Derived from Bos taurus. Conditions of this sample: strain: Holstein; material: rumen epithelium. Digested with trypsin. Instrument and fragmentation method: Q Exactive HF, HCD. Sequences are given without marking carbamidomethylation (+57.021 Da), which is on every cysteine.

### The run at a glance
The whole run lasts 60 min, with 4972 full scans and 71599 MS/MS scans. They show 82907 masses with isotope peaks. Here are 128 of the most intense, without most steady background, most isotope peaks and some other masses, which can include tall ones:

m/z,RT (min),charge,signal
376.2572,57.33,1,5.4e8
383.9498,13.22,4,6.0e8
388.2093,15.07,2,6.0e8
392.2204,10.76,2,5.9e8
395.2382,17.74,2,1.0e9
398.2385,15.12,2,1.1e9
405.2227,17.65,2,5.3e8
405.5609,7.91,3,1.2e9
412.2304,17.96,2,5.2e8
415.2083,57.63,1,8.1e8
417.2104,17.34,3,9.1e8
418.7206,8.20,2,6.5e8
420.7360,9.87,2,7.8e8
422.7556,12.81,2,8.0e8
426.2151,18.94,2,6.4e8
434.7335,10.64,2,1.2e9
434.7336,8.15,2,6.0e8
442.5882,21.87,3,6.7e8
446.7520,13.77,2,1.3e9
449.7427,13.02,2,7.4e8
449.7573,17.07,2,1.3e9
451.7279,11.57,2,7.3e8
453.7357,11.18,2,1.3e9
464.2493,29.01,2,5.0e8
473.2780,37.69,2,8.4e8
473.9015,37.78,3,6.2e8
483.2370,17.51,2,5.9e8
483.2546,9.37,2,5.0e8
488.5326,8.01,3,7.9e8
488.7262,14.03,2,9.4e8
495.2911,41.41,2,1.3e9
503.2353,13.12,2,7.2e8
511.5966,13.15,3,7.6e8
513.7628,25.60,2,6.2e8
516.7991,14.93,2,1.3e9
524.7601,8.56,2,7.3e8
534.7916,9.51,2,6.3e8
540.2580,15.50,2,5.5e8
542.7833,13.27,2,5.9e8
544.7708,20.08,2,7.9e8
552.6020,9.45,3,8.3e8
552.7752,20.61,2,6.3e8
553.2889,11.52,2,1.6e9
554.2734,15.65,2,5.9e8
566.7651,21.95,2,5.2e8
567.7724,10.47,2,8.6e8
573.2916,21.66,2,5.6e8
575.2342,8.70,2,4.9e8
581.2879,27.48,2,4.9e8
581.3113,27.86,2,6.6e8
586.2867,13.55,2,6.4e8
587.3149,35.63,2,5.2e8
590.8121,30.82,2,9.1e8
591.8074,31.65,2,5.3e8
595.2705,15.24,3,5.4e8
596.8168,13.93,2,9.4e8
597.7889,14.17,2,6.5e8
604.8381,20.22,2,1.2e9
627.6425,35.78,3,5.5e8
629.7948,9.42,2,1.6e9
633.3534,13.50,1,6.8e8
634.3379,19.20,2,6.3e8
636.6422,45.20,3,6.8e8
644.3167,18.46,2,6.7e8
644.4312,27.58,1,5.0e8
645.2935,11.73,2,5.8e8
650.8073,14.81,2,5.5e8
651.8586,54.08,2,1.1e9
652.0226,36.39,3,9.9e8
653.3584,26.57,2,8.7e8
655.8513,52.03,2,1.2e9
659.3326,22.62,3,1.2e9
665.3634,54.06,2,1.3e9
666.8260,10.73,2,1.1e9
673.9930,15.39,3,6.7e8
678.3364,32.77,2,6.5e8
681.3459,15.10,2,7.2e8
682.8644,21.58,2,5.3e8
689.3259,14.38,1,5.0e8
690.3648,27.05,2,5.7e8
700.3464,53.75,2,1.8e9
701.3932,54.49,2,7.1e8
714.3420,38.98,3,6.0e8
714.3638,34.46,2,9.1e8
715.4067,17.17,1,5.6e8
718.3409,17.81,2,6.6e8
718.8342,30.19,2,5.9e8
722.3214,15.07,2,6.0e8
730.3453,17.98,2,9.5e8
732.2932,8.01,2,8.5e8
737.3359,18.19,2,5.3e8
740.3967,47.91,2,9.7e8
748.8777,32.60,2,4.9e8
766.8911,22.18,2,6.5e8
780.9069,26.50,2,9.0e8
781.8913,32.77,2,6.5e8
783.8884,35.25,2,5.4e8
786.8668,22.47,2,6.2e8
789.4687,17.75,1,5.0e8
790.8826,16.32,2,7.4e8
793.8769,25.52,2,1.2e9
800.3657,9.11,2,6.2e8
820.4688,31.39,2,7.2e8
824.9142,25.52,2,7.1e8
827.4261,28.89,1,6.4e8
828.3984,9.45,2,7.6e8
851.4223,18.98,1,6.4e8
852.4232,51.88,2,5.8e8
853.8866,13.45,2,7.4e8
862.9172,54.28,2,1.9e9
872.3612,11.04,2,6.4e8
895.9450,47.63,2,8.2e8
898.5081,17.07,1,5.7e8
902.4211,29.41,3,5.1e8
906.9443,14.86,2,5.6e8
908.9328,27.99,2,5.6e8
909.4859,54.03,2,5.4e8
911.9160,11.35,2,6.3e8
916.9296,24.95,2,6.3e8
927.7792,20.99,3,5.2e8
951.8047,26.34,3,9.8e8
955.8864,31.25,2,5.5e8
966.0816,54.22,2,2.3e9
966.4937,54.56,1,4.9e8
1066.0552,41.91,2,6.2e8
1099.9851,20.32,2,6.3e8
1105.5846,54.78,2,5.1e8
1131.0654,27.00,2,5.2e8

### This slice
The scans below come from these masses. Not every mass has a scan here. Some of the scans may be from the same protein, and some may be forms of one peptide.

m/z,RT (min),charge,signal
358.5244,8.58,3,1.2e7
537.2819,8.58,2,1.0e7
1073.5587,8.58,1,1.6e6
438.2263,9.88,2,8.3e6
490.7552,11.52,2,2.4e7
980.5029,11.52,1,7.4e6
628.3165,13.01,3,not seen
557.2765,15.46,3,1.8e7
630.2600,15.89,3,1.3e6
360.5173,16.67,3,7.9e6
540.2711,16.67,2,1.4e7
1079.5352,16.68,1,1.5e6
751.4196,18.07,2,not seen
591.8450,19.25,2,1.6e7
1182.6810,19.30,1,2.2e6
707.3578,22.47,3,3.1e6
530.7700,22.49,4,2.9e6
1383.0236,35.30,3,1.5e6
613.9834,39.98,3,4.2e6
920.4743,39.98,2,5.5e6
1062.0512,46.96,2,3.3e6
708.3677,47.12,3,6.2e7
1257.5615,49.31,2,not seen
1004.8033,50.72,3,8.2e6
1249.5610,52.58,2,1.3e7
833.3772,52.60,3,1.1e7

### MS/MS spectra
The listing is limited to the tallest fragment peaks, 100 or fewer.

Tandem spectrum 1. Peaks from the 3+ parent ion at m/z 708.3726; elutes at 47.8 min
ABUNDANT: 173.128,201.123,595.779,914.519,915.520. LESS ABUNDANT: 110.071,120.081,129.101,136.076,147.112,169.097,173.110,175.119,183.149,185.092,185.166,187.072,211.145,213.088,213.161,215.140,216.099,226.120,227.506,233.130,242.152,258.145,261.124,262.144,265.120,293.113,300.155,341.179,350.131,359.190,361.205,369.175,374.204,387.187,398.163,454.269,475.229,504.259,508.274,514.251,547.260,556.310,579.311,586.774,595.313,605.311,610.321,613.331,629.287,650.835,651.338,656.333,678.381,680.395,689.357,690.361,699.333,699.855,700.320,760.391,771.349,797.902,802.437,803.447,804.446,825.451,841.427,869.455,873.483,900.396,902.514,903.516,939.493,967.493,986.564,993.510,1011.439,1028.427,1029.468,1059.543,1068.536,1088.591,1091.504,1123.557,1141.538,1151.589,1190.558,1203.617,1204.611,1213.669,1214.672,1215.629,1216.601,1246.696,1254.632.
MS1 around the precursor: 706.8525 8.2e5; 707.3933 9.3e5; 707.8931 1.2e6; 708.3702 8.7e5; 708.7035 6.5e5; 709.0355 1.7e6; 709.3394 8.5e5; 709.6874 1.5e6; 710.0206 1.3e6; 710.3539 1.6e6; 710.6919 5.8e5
Hits:
  TVIQSPSGVILQEAADMHAR: 99%
Source protein: Desmoplakin (DSP, E1BKT9)
Ion assignments: y1 at 175.119, y4 at 514.251, y5 at 629.287, y6 at 700.320, y7 at 771.349, y8 at 900.396, y10 at 1141.538, y11 at 1254.632, y15(2+) at 797.902, y16(2+) at 841.427, b2 at 201.123, b9 at 869.455, b18(2+) at 939.493, y9-NH3 at 1011.439, a2 at 173.128, internal PSGV at 341.179, immonium H at 110.071
Likely interfering peptide: TVM(+15.99)ENFVAFVDK, charge 2, m/z 708.34; its peaks: y1 at 147.112, y3 at 361.205, y4 at 508.274, y5 at 579.311, y6 at 678.381, y7 at 825.451, y9 at 1068.536

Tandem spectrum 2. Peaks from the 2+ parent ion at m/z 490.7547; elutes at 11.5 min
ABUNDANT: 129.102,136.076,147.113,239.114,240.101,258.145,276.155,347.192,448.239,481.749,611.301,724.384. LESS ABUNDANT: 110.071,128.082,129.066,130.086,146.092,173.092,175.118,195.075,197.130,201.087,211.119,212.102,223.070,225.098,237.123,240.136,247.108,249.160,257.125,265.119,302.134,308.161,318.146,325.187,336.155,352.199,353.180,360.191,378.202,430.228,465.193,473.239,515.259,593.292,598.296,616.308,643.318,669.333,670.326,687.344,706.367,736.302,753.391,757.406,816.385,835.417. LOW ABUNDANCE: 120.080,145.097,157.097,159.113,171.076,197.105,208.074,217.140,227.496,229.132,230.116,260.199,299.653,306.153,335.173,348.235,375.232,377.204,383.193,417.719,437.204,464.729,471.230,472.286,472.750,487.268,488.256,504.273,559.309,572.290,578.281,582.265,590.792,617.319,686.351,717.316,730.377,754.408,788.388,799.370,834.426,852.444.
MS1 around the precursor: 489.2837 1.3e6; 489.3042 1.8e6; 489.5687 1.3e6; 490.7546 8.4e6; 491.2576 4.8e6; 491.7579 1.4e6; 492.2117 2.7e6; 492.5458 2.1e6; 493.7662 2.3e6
Hits:
  QQIYTAEK: 99%
Source protein: Desmoplakin (DSP, E1BKT9)
Ion assignments: y1 at 147.113, y2 at 276.155, y3 at 347.192, y4 at 448.239, y5 at 611.301, y5(2+) at 306.153, y6 at 724.384, y7 at 852.444, b2 at 257.125, y1-H2O at 129.102, y1-NH3 at 130.086, y2-H2O at 258.145, y4-H2O at 430.228, y5-H2O at 593.292, y6-H2O at 706.367, y7-H2O at 834.426, y7-NH3 at 835.417, y7-H2O(2+) at 417.719, b2-H2O at 239.114, b2-NH3 at 240.101, b3-H2O at 352.199, b3-NH3 at 353.180, b4-H2O at 515.259, b5-H2O at 616.308, b6-H2O at 687.344, b7-H2O at 816.385, a2 at 229.132, p-H2O(2+) at 481.749, internal TA-CO at 145.097, internal TA at 173.092, internal AE at 201.087, internal YT-CO at 237.123, internal YT-H2O at 247.108, internal YT at 265.119, internal TAE at 302.134, internal YTA-H2O at 318.146, internal YTA at 336.155, internal IYT-H2O at 360.191, internal IYT at 378.202, internal YTAE at 465.193, immonium Y at 136.076

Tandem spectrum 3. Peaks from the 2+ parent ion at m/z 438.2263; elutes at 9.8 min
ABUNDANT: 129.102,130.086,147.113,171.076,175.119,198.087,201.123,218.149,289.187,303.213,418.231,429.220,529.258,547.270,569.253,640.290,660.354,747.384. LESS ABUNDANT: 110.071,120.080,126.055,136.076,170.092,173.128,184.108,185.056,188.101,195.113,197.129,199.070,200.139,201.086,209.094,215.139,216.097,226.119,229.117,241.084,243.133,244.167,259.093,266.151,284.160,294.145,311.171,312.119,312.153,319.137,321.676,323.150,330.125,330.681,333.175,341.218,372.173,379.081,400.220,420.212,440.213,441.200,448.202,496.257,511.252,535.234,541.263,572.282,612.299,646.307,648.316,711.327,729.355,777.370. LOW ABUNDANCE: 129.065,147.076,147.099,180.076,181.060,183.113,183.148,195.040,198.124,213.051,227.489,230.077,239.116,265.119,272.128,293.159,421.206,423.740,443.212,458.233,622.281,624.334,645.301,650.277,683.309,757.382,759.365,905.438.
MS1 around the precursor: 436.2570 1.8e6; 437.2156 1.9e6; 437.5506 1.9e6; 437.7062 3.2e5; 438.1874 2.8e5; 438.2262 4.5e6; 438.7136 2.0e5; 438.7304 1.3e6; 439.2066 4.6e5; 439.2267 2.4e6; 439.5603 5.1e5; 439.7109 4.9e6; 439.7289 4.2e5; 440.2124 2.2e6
Hits:
  QSLEEAAK: 99%
Source protein: Desmoplakin (DSP, E1BKT9)
Ion assignments: y1 at 147.113, y2 at 218.149, y3 at 289.187, y4 at 418.231, y5 at 547.270, y6 at 660.354, y6(2+) at 330.681, y7 at 747.384, b2 at 216.097, y1-H2O at 129.102, y1-NH3 at 130.086, y2-H2O at 200.139, y2-NH3 at 201.123, y4-H2O at 400.220, y5-H2O at 529.258, y6-H2O(2+) at 321.676, b2-H2O at 198.087, b2-NH3 at 199.070, b3-H2O at 311.171, b3-NH3 at 312.153, b4-H2O at 440.213, b4-NH3 at 441.200, b5-H2O at 569.253, b6-H2O at 640.290, b7-H2O at 711.327, a2 at 188.101, p-H2O(2+) at 429.220, internal EA at 201.086, internal LE-CO at 215.139, internal EE-H2O at 241.084, internal LE at 243.133, internal EE at 259.093, internal LEE at 372.173, internal LEEA at 443.212

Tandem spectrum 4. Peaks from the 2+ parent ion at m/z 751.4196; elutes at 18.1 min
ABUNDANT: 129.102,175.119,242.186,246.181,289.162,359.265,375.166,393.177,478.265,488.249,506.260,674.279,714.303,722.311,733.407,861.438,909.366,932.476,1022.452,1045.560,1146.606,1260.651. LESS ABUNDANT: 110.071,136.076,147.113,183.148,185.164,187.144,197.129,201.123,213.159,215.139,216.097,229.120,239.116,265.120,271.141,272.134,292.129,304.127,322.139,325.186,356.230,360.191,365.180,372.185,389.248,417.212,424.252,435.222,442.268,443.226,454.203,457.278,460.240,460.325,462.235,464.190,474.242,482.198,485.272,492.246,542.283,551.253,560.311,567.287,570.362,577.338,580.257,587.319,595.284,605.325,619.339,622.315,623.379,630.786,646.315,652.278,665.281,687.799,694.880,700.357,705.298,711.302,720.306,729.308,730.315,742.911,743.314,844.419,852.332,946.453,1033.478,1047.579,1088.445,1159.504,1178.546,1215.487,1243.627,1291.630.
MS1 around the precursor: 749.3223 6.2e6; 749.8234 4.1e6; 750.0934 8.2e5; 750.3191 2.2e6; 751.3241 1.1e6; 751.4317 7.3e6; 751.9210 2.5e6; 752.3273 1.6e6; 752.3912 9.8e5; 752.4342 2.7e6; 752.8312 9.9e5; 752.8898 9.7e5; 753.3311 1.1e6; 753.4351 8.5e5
Hits:
  LKNTLAQNTETLR: 99%
Source protein: Desmoplakin (DSP, E1BKT9)
Ion assignments: y1 at 175.119, y3 at 389.248, y5 at 619.339, y7 at 861.438, y8 at 932.476, y9 at 1045.560, y10 at 1146.606, y11 at 1260.651, y12(2+) at 694.880, b2 at 242.186, b3 at 356.230, b4 at 457.278, b5 at 570.362, y7-NH3 at 844.419, y11-NH3 at 1243.627, y11-NH3(2+) at 622.315, b6-H2O at 623.379, p-NH3(2+) at 742.911

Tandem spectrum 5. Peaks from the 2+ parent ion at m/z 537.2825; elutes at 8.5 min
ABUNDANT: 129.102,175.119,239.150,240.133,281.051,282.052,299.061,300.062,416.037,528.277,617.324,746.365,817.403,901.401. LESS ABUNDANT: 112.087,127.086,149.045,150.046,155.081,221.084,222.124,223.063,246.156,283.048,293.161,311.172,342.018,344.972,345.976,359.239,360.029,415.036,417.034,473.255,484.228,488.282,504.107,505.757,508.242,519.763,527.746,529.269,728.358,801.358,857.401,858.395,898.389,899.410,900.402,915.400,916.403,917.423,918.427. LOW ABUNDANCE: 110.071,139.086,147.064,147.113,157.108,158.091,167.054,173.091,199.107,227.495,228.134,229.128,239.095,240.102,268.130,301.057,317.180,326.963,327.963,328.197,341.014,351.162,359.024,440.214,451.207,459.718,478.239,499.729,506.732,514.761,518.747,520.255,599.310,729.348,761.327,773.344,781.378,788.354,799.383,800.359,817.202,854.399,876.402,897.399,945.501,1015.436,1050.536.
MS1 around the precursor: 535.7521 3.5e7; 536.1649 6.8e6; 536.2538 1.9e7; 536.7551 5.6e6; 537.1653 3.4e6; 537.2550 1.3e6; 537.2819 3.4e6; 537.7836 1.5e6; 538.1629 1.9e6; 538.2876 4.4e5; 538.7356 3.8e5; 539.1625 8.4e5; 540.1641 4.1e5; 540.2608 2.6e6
Hits:
  QKAEEELAR: 99%
Source protein: Desmoplakin (DSP, E1BKT9)
Ion assignments: y1 at 175.119, y2 at 246.156, y3 at 359.239, y4 at 488.282, y5 at 617.324, y6 at 746.365, y7 at 817.403, y8 at 945.501, y8(2+) at 473.255, b3 at 328.197, y1-H2O at 157.108, y1-NH3 at 158.091, y5-H2O at 599.310, y6-H2O at 728.358, b2-H2O at 239.150, b2-NH3 at 240.133, b3-NH3 at 311.172, b4-NH3 at 440.214, p-H2O(2+) at 528.277, immonium R-NH3 at 112.087

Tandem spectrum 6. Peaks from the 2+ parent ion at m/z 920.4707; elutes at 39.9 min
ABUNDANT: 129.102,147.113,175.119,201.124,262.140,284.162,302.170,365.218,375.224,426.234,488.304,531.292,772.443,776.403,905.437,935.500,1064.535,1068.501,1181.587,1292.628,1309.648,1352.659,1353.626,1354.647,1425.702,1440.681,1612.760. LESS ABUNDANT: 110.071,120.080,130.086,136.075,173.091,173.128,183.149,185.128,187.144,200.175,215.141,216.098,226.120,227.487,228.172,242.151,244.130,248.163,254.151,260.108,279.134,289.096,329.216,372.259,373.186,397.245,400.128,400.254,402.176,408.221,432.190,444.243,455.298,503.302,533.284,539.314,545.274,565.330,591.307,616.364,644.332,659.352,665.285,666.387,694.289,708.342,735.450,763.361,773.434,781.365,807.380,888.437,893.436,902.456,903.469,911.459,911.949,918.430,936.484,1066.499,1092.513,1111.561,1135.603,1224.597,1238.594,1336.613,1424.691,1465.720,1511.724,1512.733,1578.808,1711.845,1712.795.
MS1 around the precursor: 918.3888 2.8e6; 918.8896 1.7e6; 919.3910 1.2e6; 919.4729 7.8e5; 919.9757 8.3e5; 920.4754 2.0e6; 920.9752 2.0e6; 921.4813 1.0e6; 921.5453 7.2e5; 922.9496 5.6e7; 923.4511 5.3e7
Hits:
  KVTAMQLYECQLIDK: 99%
Source protein: Desmoplakin (DSP, E1BKT9)
Ion assignments: y1 at 147.113, y2 at 262.140, y3 at 375.224, y4 at 488.304, y5 at 616.364, y6 at 776.403, y7 at 905.437, y8 at 1068.501, y9 at 1181.587, y9(2+) at 591.307, y10 at 1309.648, y11 at 1440.681, y12 at 1511.724, y13 at 1612.760, y14 at 1711.845, b2 at 228.172, b3 at 329.216, b4 at 400.254, b5 at 531.292, b6 at 659.352, b7 at 772.443, b8 at 935.500, b9 at 1064.535, b10 at 1224.597, b11 at 1352.659, b12 at 1465.720, b13 at 1578.808, y1-H2O at 129.102, y1-NH3 at 130.086, y2-H2O at 244.130, y10-NH3 at 1292.628, a2 at 200.175, a4 at 372.259, a5 at 503.302, p-H2O(2+) at 911.459, p-NH3(2+) at 911.949, internal TA at 173.091, internal VT-CO at 173.128, internal VT at 201.124, internal QL at 242.151, internal MQ at 260.108, internal CQ at 289.096, internal TAMQ at 432.190, immonium Y at 136.075, y12 isotope at 1512.733

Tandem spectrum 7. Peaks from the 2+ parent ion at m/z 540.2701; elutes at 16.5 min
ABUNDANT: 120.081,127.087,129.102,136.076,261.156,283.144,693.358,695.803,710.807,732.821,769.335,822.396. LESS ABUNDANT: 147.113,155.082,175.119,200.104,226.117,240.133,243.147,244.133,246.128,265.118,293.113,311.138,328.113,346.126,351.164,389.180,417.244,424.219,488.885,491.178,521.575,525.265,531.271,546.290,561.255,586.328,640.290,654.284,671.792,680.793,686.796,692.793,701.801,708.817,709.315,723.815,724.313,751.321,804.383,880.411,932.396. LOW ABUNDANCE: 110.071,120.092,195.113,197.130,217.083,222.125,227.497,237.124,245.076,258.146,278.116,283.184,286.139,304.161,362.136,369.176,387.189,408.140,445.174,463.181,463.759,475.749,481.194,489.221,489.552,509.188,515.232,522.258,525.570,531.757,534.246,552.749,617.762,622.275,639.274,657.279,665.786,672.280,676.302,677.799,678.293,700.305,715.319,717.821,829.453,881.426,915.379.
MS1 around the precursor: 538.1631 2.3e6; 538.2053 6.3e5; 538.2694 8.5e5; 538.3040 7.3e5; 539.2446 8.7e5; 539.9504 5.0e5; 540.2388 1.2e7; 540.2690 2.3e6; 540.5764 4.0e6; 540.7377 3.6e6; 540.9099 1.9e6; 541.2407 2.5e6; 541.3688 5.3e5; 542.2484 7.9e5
Hits:
  EKEFEIER: 99%
Source protein: Desmoplakin (DSP, E1BKT9)
Ion assignments: y1 at 175.119, y2 at 304.161, y3 at 417.244, y4 at 546.290, y5 at 693.358, y6 at 822.396, y7(2+) at 475.749, b2 at 258.146, b3 at 387.189, b4 at 534.246, y6-H2O at 804.383, b2-H2O at 240.133, b3-H2O at 369.176, p-H2O(2+) at 531.271, p-NH3(2+) at 531.757, immonium F at 120.081
Likely interfering peptide: FYEDTYNK, charge 2, m/z 540.24; its peaks: y1 at 147.113, y2 at 261.156, b2 at 311.138, y3 at 424.219, y4 at 525.265, y5 at 640.290, y6 at 769.335, y7 at 932.396

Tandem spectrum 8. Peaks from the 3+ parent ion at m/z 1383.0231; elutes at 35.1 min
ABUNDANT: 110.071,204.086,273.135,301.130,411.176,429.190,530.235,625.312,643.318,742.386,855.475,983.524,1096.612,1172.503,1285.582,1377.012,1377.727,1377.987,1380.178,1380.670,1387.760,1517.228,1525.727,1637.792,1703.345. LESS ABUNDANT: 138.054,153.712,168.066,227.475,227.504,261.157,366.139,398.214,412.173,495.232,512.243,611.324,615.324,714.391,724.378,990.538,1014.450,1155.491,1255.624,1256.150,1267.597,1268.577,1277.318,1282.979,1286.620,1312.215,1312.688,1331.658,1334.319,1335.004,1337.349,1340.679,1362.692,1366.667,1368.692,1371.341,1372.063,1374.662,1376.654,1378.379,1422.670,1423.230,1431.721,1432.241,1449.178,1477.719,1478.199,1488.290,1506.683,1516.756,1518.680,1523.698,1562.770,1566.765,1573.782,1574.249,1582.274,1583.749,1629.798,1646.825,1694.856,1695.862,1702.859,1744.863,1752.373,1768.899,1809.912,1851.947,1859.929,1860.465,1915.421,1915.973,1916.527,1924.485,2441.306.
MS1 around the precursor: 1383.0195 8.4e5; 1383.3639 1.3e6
Hits:
  HYQTLVIQLPGHPQHQTVTTTEITHLGTCQDVNHNK picked at isotope +1: 90%
Source protein: Desmoplakin (DSP, E1BKT9)
Ion assignments: y2 at 261.157, y3 at 398.214, y5 at 611.324, y8 at 1014.450, y10 at 1172.503, y11 at 1285.582, y12 at 1422.670, y13 at 1523.698, y22(2+) at 1267.597, y23(2+) at 1331.658, y24(2+) at 1380.178, y27(2+) at 1525.727, y28(2+) at 1582.274, y30(2+) at 1702.859, y31(2+) at 1752.373, b2 at 301.130, b3 at 429.190, b4 at 530.235, b5 at 643.318, b6 at 742.386, b7 at 855.475, b8 at 983.524, b9 at 1096.612, b12 at 1387.760, b22(2+) at 1255.624, b24(2+) at 1362.692, b29(2+) at 1646.825, y4-NH3 at 495.232, y10-NH3 at 1155.491, y11-NH3 at 1268.577, y13-NH3 at 1506.683, y27-NH3(2+) at 1517.228, y28-NH3(2+) at 1573.782, y29-NH3(2+) at 1637.792, b3-H2O at 411.176, b5-H2O at 625.312, b6-H2O at 724.378, a2 at 273.135, a5 at 615.324, a6 at 714.391, p-NH3(3+) at 1377.012, immonium H at 110.071, y24(2+) isotope at 1380.670

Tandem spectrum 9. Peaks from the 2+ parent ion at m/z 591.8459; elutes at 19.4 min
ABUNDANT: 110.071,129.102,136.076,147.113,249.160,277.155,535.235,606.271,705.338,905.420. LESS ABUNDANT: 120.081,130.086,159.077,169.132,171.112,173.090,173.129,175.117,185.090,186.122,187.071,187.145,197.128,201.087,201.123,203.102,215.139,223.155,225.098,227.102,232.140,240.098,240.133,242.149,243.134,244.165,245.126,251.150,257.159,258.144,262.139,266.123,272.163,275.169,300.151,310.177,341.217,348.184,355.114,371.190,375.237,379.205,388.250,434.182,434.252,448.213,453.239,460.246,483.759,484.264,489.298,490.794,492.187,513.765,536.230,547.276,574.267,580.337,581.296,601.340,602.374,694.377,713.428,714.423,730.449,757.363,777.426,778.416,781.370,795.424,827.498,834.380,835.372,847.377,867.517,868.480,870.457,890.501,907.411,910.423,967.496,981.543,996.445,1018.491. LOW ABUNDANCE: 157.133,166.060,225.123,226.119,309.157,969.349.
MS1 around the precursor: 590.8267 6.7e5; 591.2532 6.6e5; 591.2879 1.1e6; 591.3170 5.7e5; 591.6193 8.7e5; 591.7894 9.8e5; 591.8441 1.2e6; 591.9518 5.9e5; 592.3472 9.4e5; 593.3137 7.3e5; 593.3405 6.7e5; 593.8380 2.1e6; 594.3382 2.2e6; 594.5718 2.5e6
Hits:
  TTIHQLTLQK: 99%
Source protein: Desmoplakin (DSP, E1BKT9)
Ion assignments: y1 at 147.113, y2 at 275.169, y3 at 388.250, y4 at 489.298, y5 at 602.374, y6 at 730.449, y7 at 867.517, y7(2+) at 434.252, y8(2+) at 490.794, b2 at 203.102, b4 at 453.239, b5 at 581.296, b6 at 694.377, b7 at 795.424, y1-H2O at 129.102, y1-NH3 at 130.086, y2-H2O at 257.159, y2-NH3 at 258.144, y6-NH3 at 713.428, b2-H2O at 185.090, b7-H2O at 777.426, b7-NH3 at 778.416, b8-H2O at 890.501, internal IHQ at 379.205, immonium H at 110.071
Likely interfering peptide: YLAEVATGDDK, charge 2, m/z 591.29; its peaks: y2 at 262.139, y4 at 434.182, y5 at 535.235, y6 at 606.271, y7 at 705.338, y8 at 834.380, y10 at 1018.491

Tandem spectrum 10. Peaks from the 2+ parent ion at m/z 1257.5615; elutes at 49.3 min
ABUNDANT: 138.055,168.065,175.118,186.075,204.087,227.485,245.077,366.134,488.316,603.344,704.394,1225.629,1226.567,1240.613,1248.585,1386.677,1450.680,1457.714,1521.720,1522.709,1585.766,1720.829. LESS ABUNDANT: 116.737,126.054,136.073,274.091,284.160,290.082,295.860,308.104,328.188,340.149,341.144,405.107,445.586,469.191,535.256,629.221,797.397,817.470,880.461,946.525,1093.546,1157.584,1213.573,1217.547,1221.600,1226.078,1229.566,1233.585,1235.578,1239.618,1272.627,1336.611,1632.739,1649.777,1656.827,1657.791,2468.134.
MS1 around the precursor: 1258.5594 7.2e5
Hits:
  ELDECFAQANDQM(+15.99)EITDSLIR: 99%
Source protein: Desmoplakin (DSP, E1BKT9)
Ion assignments: y1 at 175.118, y4 at 488.316, y5 at 603.344, y6 at 704.394, y7 at 817.470, y8 at 946.525, y9 at 1093.546, y10 at 1221.600, y12 at 1450.680, y13 at 1521.720, y14 at 1649.777, y15 at 1720.829, y12-CH4SO at 1386.677, y13-CH4SO at 1457.714, y14-CH4SO at 1585.766, y14-NH3 at 1632.739, b3-H2O at 340.149, b4-H2O at 469.191, b5-H2O at 629.221, internal DEC at 405.107

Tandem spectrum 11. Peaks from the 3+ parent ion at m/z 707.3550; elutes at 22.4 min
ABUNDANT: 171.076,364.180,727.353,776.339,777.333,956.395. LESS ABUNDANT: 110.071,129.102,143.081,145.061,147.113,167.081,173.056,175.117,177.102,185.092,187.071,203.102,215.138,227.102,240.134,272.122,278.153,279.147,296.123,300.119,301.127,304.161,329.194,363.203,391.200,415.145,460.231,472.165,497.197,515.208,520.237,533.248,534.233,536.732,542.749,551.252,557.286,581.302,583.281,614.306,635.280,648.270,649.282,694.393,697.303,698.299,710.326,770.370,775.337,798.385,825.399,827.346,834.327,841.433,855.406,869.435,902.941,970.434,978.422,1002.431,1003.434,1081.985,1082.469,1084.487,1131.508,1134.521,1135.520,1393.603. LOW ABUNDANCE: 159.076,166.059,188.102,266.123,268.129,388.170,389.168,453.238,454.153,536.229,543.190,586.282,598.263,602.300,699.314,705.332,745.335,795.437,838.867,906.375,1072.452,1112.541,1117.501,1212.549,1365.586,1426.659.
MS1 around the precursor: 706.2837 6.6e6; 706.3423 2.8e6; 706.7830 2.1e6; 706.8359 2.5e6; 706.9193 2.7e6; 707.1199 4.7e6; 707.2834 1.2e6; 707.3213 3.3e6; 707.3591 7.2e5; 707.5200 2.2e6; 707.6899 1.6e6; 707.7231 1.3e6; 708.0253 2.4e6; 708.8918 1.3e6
Compared with scan 9, the neutral mass is about 937.37 Da heavier. Recurring here: that scan's b2, b4, b5, b6 and b7. Shifted by that mass, divided by the ion's charge: that scan's y1 to 1084.487 (y9 here), y2 to 1212.549 (y10 here), y4 to 1426.659 (y12 here), y7(2+) to 902.941 (y15(2+) here).
Hits:
  TTIHQLTLQKEEDTSGYR: 99%
Source protein: Desmoplakin (DSP, E1BKT9)
Ion assignments: y1 at 175.117, y5 at 583.281, y6 at 698.299, y7 at 827.346, y8 at 956.395, y9 at 1084.487, y9(2+) at 542.749, y10 at 1212.549, y12 at 1426.659, y15(2+) at 902.941, y15(3+) at 602.300, b2 at 203.102, b4 at 453.238, b5 at 581.302, b6 at 694.393, b7 at 795.437, y9-NH3(2+) at 534.233, y10-NH3(2+) at 598.263, y12-NH3(2+) at 705.332, y14-H2O(2+) at 825.399, b2-H2O at 185.092, immonium H at 110.071

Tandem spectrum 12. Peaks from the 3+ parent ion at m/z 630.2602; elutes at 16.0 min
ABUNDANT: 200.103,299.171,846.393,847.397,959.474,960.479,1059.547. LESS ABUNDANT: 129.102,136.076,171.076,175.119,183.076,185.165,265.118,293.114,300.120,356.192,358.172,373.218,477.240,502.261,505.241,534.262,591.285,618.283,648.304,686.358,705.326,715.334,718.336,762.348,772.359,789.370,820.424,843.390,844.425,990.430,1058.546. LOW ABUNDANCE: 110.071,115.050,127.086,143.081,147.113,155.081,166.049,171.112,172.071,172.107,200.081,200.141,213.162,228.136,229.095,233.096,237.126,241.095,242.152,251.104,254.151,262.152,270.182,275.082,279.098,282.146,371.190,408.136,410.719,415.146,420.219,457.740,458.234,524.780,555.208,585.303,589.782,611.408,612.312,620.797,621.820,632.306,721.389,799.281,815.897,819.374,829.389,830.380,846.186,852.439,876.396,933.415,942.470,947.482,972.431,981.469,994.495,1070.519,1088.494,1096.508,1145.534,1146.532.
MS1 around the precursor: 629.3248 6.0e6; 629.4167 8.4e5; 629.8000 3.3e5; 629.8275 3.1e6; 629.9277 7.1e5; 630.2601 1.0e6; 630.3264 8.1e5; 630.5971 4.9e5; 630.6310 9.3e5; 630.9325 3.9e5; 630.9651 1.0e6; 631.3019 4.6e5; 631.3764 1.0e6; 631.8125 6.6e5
Hits:
  YEMTCGGVGGGGGGGGGGGTSR picked at isotope +1: 90%
Source protein: Desmoplakin (DSP, E1BKT9)
Ion assignments: y1 at 175.119, y2 at 262.152, y4 at 420.219, y5 at 477.240, y6 at 534.262, y7 at 591.285, y8 at 648.304, y9 at 705.326, y10 at 762.348, y11 at 819.374, y12 at 876.396, y13 at 933.415, y14 at 990.430, y16 at 1146.532, b2 at 293.114, b7 at 799.281, y14-H2O at 972.431, a2 at 265.118, immonium Y at 136.076

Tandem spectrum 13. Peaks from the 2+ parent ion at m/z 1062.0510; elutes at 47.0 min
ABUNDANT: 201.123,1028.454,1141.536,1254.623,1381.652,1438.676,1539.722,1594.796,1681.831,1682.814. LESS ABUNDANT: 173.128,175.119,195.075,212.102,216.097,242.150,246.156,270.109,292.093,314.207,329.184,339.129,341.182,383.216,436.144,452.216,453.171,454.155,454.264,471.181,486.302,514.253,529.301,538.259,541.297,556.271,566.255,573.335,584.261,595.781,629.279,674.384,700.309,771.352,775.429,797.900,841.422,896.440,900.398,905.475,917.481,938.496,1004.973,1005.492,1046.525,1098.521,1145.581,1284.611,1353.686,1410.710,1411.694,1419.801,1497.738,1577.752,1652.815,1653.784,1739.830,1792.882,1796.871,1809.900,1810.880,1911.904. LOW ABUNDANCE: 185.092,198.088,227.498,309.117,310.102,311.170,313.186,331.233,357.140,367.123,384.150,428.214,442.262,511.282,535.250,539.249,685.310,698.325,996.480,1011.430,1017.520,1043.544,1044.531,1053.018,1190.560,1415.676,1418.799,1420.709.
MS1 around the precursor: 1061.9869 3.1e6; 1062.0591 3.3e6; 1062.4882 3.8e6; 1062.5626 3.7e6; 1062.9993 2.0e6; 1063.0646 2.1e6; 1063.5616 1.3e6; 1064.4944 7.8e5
Same neutral mass as scan 1, in a different charge state. The peaks in common include that scan's y5, y6, y7, y8, y10, y11, y15(2+) and y16(2+).
Hits:
  TVIQSPSGVILQEAADMHAR: 99%
Source protein: Desmoplakin (DSP, E1BKT9)
Ion assignments: y1 at 175.119, y2 at 246.156, y3 at 383.216, y4 at 514.253, y5 at 629.279, y6 at 700.309, y7 at 771.352, y8 at 900.398, y9 at 1028.454, y10 at 1141.536, y11 at 1254.623, y12 at 1353.686, y13 at 1410.710, y14 at 1497.738, y15 at 1594.796, y15(2+) at 797.900, y16 at 1681.831, y16(2+) at 841.422, y17 at 1809.900, b2 at 201.123, b3 at 314.207, b4 at 442.262, b5 at 529.301, y9-NH3 at 1011.430, y15-NH3 at 1577.752, y17-NH3 at 1792.882, y17-H2O(2+) at 896.440, b5-H2O at 511.282, a2 at 173.128, internal SP at 185.092, internal QS-H2O at 198.088, internal QS at 216.097, internal IQ at 242.150, internal IQS-H2O at 311.170, internal IQS at 329.184, internal PSGV at 341.182, internal PSGVI at 454.264
Likely interfering peptide: NPDGSITGPWCYTTSPTLR, charge 2, m/z 1061.99; its peaks: b2 at 212.102, b4 at 384.150, b5 at 471.181, y4 at 486.302, y5 at 573.335, y6 at 674.384, b7 at 685.310, y7 at 775.429, y8 at 938.496, y9 at 1098.521, y11 at 1381.652, y12 at 1438.676, y13 at 1539.722, y14 at 1652.815, y15 at 1739.830

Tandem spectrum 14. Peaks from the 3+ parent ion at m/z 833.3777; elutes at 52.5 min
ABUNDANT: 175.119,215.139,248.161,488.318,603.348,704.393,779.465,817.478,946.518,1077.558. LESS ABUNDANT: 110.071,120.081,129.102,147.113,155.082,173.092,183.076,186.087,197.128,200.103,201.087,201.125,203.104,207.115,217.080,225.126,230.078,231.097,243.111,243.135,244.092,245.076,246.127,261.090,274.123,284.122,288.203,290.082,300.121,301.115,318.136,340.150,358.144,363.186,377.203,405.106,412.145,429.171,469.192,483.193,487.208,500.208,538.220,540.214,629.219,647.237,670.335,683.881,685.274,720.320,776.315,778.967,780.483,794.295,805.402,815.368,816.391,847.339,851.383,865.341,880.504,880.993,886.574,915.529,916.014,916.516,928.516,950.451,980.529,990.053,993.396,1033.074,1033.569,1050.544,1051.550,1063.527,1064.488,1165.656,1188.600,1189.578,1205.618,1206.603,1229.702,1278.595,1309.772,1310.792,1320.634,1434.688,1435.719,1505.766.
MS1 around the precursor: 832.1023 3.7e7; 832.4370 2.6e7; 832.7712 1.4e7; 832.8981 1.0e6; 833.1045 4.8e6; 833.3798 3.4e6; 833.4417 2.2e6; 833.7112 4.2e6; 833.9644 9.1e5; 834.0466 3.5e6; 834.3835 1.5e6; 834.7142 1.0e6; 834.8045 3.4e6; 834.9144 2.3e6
Relative to scan 10, this peptide measures about 16.00 Da lighter. Shared peaks include that scan's y1, y4, y5, y6, y7 and y8. Moved by the same mass: scan 10's y9 to 1077.558, y10 to 1205.618, y12 to 1434.688.
Hits:
  ELDECFAQANDQMEITDSLIR: 99%
Source protein: Desmoplakin (DSP, E1BKT9)
Ion assignments: y1 at 175.119, y2 at 288.203, y4 at 488.318, y5 at 603.348, y6 at 704.393, y7 at 817.478, y8 at 946.518, y9 at 1077.558, y10 at 1205.618, y11 at 1320.634, y12 at 1434.688, b2 at 243.135, b5 at 647.237, b6 at 794.295, b7 at 865.341, b8 at 993.396, y8-H2O at 928.516, y10-NH3 at 1188.600, b2-H2O at 225.126, b3-H2O at 340.150, b4-H2O at 469.192, b5-H2O at 629.219, a2 at 215.139, internal AN at 186.087, internal AQ at 200.103, internal SL at 201.125, internal TD at 217.080, internal ND at 230.078, internal DQ at 244.092, internal DE at 245.076, internal ME at 261.090, internal EC at 290.082, internal AND at 301.115, internal DEC at 405.106, internal QAND at 429.171, immonium F at 120.081
Likely interfering peptide: GELHDDIAVILLTEK, charge 2, m/z 833.46; its peaks: y1 at 147.113, y3 at 377.203, b8 at 851.383, b9 at 950.451, y11 at 1229.702

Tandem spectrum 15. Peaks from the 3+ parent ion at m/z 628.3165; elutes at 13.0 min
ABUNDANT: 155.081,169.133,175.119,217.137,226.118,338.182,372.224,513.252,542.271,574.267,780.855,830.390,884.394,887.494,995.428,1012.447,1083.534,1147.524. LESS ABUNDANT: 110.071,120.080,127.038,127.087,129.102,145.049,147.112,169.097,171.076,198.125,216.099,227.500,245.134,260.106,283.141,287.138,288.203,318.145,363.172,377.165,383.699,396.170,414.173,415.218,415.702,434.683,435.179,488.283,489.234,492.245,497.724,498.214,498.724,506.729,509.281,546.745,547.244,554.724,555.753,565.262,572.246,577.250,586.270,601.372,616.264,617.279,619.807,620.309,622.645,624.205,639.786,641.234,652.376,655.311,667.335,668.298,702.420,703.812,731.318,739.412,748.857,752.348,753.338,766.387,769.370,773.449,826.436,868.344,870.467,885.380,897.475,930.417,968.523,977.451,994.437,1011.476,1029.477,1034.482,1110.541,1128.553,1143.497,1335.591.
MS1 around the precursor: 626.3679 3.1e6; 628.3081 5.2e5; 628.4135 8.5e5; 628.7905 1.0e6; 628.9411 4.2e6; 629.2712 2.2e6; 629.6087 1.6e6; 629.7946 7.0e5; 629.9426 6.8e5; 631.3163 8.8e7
Hits:
  GRSEADHDKNATIAELR: 99%
Source protein: Desmoplakin (DSP, E1BKT9)
Ion assignments: y1 at 175.119, y2 at 288.203, y4 at 488.283, y5 at 601.372, y6 at 702.420, y7 at 773.449, y8 at 887.494, b6 at 616.264, b7 at 753.338, b7(2+) at 377.165, b8 at 868.344, b8(2+) at 434.683, b9(2+) at 498.724, b10(2+) at 555.753, y8-NH3 at 870.467, b10-H2O(2+) at 546.745, b10-NH3(2+) at 547.244, p-NH3(3+) at 622.645, immonium H at 110.071

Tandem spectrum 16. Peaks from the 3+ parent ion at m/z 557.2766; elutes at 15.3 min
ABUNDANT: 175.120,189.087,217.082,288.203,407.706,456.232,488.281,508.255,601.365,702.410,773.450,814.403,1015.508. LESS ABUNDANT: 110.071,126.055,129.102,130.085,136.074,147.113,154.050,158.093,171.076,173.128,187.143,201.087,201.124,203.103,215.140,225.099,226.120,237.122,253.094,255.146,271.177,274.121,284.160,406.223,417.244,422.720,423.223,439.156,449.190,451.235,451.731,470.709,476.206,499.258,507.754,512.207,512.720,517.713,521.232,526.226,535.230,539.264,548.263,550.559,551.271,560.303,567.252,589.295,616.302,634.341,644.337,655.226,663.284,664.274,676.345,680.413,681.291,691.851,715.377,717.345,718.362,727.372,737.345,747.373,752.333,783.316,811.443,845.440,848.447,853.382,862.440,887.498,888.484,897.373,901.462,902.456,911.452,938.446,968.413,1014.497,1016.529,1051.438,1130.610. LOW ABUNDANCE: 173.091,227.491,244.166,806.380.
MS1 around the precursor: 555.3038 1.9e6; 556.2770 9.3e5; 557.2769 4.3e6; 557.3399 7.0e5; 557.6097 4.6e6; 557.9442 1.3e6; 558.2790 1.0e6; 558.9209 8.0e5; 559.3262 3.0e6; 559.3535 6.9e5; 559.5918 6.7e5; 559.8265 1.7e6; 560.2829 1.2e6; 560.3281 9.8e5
Relative to scan 15, this peptide measures about 213.12 Da lighter. Recurring here: that scan's y1, y2, y4, y5, y6, y7 and y8. Shifted by that mass, divided by the ion's charge: that scan's b8 to 655.226 (b6 here), b10(2+) to 449.190 (b8(2+) here).
Hits:
  SEADHDKNATIAELR: 99%
Source protein: Desmoplakin (DSP, E1BKT9)
Ion assignments: y1 at 175.120, y2 at 288.203, y3 at 417.244, y4 at 488.281, y5 at 601.365, y6 at 702.410, y7 at 773.450, y8 at 887.498, y10 at 1130.610, y11(2+) at 634.341, y12(2+) at 691.851, y13(2+) at 727.372, b2 at 217.082, b6 at 655.226, b7 at 783.316, b8 at 897.373, b8(2+) at 449.190, b9 at 968.413, b10(2+) at 535.230, y1-NH3 at 158.093, y2-NH3 at 271.177, y13-H2O(2+) at 718.362, b10-H2O at 1051.438, b10-H2O(2+) at 526.226, a2 at 189.087, p-H2O(3+) at 551.271, internal AT at 173.091, internal TI-CO at 187.143, internal EA at 201.087, internal TI at 215.140, internal DH-CO at 225.099, internal DH at 253.094, internal ADHD at 439.156, immonium H at 110.071

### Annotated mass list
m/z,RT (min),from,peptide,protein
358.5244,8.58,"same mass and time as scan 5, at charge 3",QKAEEELAR,DSP
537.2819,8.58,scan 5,QKAEEELAR,DSP
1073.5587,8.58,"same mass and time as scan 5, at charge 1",QKAEEELAR,DSP
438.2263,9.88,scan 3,QSLEEAAK,DSP
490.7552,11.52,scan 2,QQIYTAEK,DSP
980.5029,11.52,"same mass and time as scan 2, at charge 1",QQIYTAEK,DSP
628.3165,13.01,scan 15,GRSEADHDKNATIAELR,DSP
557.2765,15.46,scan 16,SEADHDKNATIAELR,DSP
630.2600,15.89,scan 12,YEMTCGGVGGGGGGGGGGGTSR picked at isotope +1,DSP
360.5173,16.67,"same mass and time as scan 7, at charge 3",EKEFEIER,DSP
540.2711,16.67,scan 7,EKEFEIER,DSP
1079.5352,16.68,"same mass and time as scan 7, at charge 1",EKEFEIER,DSP
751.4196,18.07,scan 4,LKNTLAQNTETLR,DSP
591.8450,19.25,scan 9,TTIHQLTLQK,DSP
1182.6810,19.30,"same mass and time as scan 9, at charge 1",TTIHQLTLQK,DSP
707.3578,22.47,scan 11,TTIHQLTLQKEEDTSGYR,DSP
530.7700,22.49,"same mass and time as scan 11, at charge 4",TTIHQLTLQKEEDTSGYR,DSP
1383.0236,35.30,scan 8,HYQTLVIQLPGHPQHQTVTTTEITHLGTCQDVNHNK picked at isotope +1,DSP
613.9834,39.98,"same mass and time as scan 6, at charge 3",KVTAMQLYECQLIDK,DSP
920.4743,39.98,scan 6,KVTAMQLYECQLIDK,DSP
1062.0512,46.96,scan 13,TVIQSPSGVILQEAADMHAR,DSP
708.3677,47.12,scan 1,TVIQSPSGVILQEAADMHAR,DSP
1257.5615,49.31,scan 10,ELDECFAQANDQM(+15.99)EITDSLIR,DSP
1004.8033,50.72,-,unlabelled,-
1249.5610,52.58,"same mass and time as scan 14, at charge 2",ELDECFAQANDQMEITDSLIR,DSP
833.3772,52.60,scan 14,ELDECFAQANDQMEITDSLIR,DSP

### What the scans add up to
- Scans 1, 2, 3, 4, 5, 6, 7, 8, 9, 10, 11, 12, 13, 14, 15 and 16: 14 peptides of Desmoplakin (DSP, E1BKT9). These scans cover residues 28-49, 116-136, 628-663, 993-1012, 1176-1183, 1321-1328, 1385-1402, 1422-1434, 1581-1589, 1747-1763, 1984-1998 and 2094-2101 of its 2889 residues.